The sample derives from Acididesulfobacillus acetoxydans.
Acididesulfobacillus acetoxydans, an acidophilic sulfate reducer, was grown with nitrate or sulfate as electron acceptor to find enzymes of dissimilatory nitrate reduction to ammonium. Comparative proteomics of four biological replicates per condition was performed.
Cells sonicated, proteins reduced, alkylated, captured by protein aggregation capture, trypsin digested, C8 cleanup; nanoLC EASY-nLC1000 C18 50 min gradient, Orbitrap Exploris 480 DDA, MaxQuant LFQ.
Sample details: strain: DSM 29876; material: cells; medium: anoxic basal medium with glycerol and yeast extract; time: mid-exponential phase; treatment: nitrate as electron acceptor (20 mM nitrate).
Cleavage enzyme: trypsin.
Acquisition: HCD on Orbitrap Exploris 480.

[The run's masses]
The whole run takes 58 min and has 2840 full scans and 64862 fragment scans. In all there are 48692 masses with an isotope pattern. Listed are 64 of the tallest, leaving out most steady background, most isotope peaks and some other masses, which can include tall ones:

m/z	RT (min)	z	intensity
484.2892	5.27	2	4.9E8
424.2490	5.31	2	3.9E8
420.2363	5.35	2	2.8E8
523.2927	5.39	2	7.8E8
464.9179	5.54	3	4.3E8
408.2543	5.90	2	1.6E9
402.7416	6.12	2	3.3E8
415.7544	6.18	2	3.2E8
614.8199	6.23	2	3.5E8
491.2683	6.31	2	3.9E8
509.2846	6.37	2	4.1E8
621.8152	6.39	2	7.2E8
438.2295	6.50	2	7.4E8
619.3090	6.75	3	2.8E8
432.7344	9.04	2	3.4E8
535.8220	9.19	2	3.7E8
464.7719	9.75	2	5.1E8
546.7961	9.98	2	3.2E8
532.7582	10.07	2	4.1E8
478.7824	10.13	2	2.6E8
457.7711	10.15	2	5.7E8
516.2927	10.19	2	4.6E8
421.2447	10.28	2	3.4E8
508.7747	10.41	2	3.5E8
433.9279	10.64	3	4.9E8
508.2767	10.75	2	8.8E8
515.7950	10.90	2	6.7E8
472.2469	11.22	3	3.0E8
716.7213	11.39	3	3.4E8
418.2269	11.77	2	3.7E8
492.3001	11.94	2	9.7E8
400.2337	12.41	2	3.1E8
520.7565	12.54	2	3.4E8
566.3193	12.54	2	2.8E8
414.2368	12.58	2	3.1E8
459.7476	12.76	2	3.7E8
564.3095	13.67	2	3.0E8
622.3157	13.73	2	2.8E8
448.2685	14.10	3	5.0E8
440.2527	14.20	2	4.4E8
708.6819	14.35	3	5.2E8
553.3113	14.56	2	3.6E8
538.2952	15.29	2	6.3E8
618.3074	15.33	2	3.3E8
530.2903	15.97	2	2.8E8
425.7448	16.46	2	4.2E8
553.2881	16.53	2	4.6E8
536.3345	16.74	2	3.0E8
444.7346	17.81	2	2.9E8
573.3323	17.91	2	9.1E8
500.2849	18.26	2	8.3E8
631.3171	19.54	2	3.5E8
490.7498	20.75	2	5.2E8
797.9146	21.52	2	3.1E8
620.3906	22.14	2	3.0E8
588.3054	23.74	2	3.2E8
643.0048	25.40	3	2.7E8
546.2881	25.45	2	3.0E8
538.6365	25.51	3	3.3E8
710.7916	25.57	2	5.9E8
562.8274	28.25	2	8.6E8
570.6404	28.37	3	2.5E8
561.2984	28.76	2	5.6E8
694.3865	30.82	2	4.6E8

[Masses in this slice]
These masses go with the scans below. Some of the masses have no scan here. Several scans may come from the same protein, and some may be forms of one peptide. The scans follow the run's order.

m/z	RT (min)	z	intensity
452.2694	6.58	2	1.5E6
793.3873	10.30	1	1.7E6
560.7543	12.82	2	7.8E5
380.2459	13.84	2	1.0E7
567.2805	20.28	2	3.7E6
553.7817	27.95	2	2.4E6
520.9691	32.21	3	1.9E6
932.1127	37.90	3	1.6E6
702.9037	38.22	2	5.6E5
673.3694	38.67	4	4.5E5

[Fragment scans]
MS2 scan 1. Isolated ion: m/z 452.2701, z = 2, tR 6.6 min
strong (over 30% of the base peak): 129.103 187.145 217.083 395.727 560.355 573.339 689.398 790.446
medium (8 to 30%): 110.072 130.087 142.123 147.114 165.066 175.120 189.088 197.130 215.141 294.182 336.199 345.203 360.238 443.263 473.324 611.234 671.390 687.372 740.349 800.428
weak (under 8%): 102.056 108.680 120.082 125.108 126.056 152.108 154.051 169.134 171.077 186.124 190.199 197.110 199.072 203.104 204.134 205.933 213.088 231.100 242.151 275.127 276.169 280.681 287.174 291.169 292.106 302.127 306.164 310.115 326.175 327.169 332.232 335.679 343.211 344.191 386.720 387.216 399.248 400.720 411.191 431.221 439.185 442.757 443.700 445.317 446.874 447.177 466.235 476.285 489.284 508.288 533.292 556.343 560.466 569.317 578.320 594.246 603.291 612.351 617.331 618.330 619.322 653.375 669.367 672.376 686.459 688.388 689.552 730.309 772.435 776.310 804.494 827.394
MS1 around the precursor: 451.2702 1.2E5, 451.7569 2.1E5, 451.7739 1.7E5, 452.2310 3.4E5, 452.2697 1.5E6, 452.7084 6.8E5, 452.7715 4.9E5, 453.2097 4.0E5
Assignment: LTESLGKR - 0.99
Source protein: Aminotransferase (DEACI_2585, A0A8S0WPH2)
Fragment assignments: imm(E) at 102.056, y(1) at 175.120, GK internal at 186.124, a(2) at 187.145, ES-CO internal at 189.088, b(2)-H2O at 197.130, ES-H2O internal at 199.072, TE-CO internal at 203.104, TE-H2O internal at 213.088, b(2) at 215.141, ES internal at 217.083, TE internal at 231.100, y(5)++ at 280.681, b(3)-H2O at 326.175, y(6)-H2O++ at 336.199, y(3)-NH3 at 343.211, y(6)++ at 345.203, y(3) at 360.238, y(7)-H2O++ at 386.720, y(7)-NH3++ at 387.216, y(7)++ at 395.727, b(4) at 431.221, p-H2O++ at 443.263, y(4) at 473.324, y(5) at 560.355, y(6)-H2O at 671.390, y(6)-NH3 at 672.376, y(6) at 689.398, y(7)-H2O at 772.435, y(7) at 790.446

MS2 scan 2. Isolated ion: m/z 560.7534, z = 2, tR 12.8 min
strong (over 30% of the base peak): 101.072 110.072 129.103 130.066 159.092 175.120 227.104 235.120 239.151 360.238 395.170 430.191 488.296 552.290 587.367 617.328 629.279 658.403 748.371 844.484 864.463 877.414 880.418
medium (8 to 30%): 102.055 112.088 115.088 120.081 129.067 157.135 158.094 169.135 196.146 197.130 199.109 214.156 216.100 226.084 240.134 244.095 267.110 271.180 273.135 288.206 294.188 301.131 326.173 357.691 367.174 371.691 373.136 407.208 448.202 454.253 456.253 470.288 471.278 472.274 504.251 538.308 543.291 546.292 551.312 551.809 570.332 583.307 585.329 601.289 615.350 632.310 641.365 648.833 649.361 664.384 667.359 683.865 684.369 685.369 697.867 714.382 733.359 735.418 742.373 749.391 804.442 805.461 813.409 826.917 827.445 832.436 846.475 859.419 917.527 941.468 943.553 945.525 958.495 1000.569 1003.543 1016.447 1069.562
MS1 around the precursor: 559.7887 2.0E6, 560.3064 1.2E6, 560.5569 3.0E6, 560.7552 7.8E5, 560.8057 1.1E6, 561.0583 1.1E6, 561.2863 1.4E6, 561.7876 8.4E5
Assignment: NEEMAEEIR - 0.90
Source protein: Hydrogenase accessory protein HypB (DEACI_1592, A0A8S0XXC8)
Fragment assignments: imm(E) at 102.055, imm(R-NH3) at 112.088, y(1)-NH3 at 158.094, y(1) at 175.120, a(2) at 216.100, b(2)-H2O at 226.084, b(2) at 244.095, y(2)-NH3 at 271.180, y(2) at 288.206, b(3) at 373.136, y(4) at 546.292, y(5) at 617.328, y(6) at 748.371, y(7) at 877.414
Probably co-isolated: GAEHPHLAQKPEVWAVQGKR (4+), giving b(2) at 129.067, y(3) at 360.238, b(4) at 395.170, y(4) at 488.296, y(5) at 587.367, b(6) at 629.279, y(6) at 658.403, b(7) at 742.373, b(8) at 813.409, y(7) at 844.484, b(9) at 941.468, y(8) at 943.553, b(10) at 1069.562

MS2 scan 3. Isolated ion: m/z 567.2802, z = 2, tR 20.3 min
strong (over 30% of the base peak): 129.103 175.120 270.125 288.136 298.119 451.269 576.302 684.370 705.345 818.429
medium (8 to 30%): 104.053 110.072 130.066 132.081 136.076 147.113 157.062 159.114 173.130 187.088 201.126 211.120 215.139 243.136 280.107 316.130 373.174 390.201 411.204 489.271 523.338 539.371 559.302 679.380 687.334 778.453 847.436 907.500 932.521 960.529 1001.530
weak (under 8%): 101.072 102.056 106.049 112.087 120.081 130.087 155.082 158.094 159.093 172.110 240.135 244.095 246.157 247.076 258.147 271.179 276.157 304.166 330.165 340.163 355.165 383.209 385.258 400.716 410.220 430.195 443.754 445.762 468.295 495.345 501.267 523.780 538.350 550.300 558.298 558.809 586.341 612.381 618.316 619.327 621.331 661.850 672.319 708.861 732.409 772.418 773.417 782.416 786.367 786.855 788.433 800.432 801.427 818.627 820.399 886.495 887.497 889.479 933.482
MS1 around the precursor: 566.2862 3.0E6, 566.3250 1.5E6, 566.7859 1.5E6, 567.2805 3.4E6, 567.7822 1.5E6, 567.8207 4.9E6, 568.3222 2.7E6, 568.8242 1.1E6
Assignment: EWLESVNEK - 0.99
Source protein: Thymidylate kinase (tmk, A0A8S0XWQ5)
Fragment assignments: a(1) at 102.056, y(1)-H2O at 129.103, y(1)-NH3 at 130.087, y(1) at 147.113, imm(W) at 159.093, y(2)-H2O at 258.147, y(2) at 276.157, a(2) at 288.136, b(2)-H2O at 298.119, b(2) at 316.130, LES internal at 330.165, y(3)-NH3 at 373.174, y(3) at 390.201, y(7)-H2O++ at 400.716, b(3)-H2O at 411.204, ESVN internal at 430.195, y(4) at 489.271, y(5) at 576.302, y(6)-H2O at 687.334, y(6) at 705.345, y(7) at 818.429

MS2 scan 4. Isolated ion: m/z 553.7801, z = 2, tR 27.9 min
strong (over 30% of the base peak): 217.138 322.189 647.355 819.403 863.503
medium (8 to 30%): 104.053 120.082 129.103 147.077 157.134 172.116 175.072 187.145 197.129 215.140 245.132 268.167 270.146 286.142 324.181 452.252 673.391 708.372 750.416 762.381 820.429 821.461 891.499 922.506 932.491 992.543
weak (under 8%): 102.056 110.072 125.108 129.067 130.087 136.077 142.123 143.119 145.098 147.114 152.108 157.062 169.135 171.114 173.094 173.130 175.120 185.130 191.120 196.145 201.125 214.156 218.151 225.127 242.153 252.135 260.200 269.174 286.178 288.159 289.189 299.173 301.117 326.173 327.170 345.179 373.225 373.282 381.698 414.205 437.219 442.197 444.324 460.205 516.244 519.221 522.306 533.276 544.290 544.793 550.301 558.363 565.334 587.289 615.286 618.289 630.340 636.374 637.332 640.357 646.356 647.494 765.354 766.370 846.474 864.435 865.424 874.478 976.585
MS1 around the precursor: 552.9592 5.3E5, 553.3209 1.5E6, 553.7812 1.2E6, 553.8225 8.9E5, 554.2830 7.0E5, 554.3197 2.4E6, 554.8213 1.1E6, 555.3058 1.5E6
Assignment: SSLGDPLDFR - 0.99
Source protein: Lipid II isoglutaminyl synthase (glutamine-hydrolyzing) subunit GatD (gatD, A0A8S0WMP7)
Fragment assignments: imm(F) at 120.082, a(2) at 147.077, b(2)-H2O at 157.062, b(2) at 175.072, y(1) at 175.120, b(3)-H2O at 270.146, LGD internal at 286.142, b(3) at 288.159, y(2) at 322.189, y(5)++ at 324.181, DPL internal at 326.173, b(4)-H2O at 327.170, b(4) at 345.179, y(6)++ at 381.698, y(3) at 437.219, b(5)-H2O at 442.197, b(5) at 460.205, y(4)-NH3 at 533.276, y(4) at 550.301, y(5) at 647.355, y(6) at 762.381, y(7) at 819.403, y(8) at 932.491
Probably co-isolated: AITLADAIYR (2+), giving b(2) at 185.130, b(3) at 286.178, y(4) at 522.306, y(5) at 637.332, y(6) at 708.372, y(7) at 821.461, y(8) at 922.506

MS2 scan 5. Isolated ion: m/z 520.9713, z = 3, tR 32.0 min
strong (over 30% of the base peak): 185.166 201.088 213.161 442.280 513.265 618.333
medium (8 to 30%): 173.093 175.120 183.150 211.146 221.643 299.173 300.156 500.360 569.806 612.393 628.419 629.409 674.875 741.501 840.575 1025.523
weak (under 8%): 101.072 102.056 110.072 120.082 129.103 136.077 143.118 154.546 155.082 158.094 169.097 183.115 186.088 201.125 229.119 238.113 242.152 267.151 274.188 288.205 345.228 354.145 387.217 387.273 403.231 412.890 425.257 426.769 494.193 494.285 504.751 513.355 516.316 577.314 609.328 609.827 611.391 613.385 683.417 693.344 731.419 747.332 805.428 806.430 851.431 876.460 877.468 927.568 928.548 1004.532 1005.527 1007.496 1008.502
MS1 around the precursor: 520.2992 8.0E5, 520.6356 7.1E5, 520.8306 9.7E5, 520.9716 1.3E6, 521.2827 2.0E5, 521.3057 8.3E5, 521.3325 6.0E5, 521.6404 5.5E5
Assignment: VLIPLPAFSEYRR - 0.99
Source protein: Aminotransferase (DEACI_2585, A0A8S0WPH2)
Fragment assignments: imm(E) at 102.056, imm(F) at 120.082, imm(Y) at 136.077, y(1)-NH3 at 158.094, PA internal at 169.097, y(1) at 175.120, IP-CO internal at 183.150, a(2) at 185.166, IP internal at 211.146, b(2) at 213.161, y(3) at 494.285, y(8)-NH3++ at 504.751, y(8)++ at 513.265, y(9)++ at 569.806, y(10)-H2O++ at 609.328, y(10)-H2O++ isotope at 609.827, y(10)++ at 618.333, y(11)++ at 674.875, y(12)++ at 731.419, y(8)-NH3 at 1008.502, y(8) at 1025.523
Probably co-isolated: AEVLQILVR (2+), giving b(2) at 201.088, y(2) at 274.188, b(3) at 300.156, y(3) at 387.273, y(4) at 500.360, y(5) at 628.419, y(6) at 741.501, y(7) at 840.575

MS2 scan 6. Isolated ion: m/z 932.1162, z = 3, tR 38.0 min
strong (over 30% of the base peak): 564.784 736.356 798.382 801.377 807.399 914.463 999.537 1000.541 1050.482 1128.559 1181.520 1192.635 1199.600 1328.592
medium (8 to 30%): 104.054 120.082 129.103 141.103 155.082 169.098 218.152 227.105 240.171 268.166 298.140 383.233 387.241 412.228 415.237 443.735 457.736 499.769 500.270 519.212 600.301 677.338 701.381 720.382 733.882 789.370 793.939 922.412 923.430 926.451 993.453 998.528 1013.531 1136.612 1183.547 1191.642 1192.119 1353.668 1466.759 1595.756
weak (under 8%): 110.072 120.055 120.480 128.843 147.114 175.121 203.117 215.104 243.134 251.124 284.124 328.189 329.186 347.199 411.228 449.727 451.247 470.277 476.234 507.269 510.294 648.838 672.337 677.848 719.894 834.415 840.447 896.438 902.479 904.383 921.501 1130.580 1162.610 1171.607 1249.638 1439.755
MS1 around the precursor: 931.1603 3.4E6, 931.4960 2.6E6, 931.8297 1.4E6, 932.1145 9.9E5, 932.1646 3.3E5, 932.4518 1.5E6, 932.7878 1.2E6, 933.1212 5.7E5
Assignment: AERDLSELVDAPGIFMGADAPYEEAK - 0.99
Source protein: Agmatinase (DEACI_0579, A0A8S0X3B3)
Fragment assignments: imm(M) at 104.054, imm(F) at 120.082, y(1)-H2O at 129.103, AP-CO internal at 141.103, y(1) at 147.114, PG internal at 155.082, AP internal at 169.098, VD internal at 215.104, y(2) at 218.152, EL internal at 243.134, PGI internal at 268.166, DAP internal at 284.124, LVD internal at 328.189, y(3)-H2O at 329.186, y(3) at 347.199, PGIF internal at 415.237, b(8)++ at 457.736, y(4) at 476.234, b(9)++ at 507.269, PYEE internal at 519.212, b(10)++ at 564.784, b(11)++ at 600.301, b(6) at 672.337, b(13)++ at 677.338, b(14)++ at 733.882, y(6) at 736.356, y(15)++ at 798.382, b(7) at 801.377, y(7) at 807.399, b(8) at 914.463, y(8) at 922.412, p-NH3+++ at 926.451, y(9) at 993.453, b(9) at 1013.531, y(10) at 1050.482, b(10) at 1128.559, a(11) at 1171.607, y(11) at 1181.520, b(11) at 1199.600, y(12) at 1328.592, b(13) at 1353.668, b(14) at 1466.759, y(15) at 1595.756

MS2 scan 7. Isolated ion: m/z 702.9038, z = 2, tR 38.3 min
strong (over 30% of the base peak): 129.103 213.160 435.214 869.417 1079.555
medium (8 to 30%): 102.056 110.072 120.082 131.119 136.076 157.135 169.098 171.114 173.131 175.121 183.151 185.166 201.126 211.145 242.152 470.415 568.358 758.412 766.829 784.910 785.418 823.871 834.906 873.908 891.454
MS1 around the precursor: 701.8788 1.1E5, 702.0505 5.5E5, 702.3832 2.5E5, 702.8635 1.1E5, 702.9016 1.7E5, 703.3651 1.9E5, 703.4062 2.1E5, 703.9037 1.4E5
Relative to scan 5, the neutral mass is about 156.10 Da lighter. Recurring here: scan 5's b(2) and y(1). Moved by the same mass, divided by the ion's charge: scan 5's y(8) to 869.417 (y(7) here), y(8)++ to 435.214 (y(7)++ here).
Assignment: VLIPLPAFSEYR - 0.90
Source protein: Aminotransferase (DEACI_2585, A0A8S0WPH2)
Fragment assignments: imm(E) at 102.056, imm(F) at 120.082, imm(Y) at 136.076, PA internal at 169.098, y(1) at 175.121, IP-CO internal at 183.151, a(2) at 185.166, IP internal at 211.145, b(2) at 213.160, y(7)++ at 435.214, y(7) at 869.417, y(9) at 1079.555

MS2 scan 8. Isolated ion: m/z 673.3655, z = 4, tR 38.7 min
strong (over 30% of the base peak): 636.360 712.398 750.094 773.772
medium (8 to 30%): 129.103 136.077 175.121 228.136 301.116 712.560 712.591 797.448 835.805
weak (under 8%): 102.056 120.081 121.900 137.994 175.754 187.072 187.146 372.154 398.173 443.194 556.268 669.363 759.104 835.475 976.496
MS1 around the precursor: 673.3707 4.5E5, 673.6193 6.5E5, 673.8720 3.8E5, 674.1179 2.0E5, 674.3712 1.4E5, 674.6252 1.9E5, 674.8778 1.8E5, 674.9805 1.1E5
Assignment: GENAAIIDGNQPVDRVAAAIRAELAR - 0.90
Source protein: Thymidylate kinase (tmk, A0A8S0XWQ5)
Fragment assignments: imm(E) at 102.056, y(1) at 175.121, b(2) at 187.072, b(3) at 301.116, b(4) at 372.154, b(5) at 443.194, b(6) at 556.268, y(18)+++ at 636.360, b(7) at 669.363, y(20)+++ at 712.398, y(21)+++ at 750.094, y(22)+++ at 773.772, y(23)+++ at 797.448, y(24)+++ at 835.475, y(24)+++ isotope at 835.805

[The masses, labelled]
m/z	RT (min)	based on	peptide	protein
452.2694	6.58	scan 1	LTESLGKR	Aminotransferase (A0A8S0WPH2)
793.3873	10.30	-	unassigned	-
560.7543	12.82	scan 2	NEEMAEEIR	Hydrogenase accessory protein HypB (A0A8S0XXC8)
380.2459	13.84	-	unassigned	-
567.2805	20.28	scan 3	EWLESVNEK	tmk
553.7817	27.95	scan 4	SSLGDPLDFR	gatD
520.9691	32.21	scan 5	VLIPLPAFSEYRR	Aminotransferase (A0A8S0WPH2)
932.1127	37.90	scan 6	AERDLSELVDAPGIFMGADAPYEEAK	Agmatinase (A0A8S0X3B3)
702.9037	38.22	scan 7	VLIPLPAFSEYR	Aminotransferase (A0A8S0WPH2)
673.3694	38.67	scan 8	GENAAIIDGNQPVDRVAAAIRAELAR	tmk

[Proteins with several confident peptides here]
- Scans 1, 5 and 7: 3 peptides of Aminotransferase (DEACI_2585, A0A8S0WPH2). These scans cover residues 93-105 and 318-325 of its 373 residues.
- Scans 3 and 8: 2 peptides of Thymidylate kinase (tmk, A0A8S0XWQ5). These scans cover residues 121-129 and 184-209 of its 216 residues.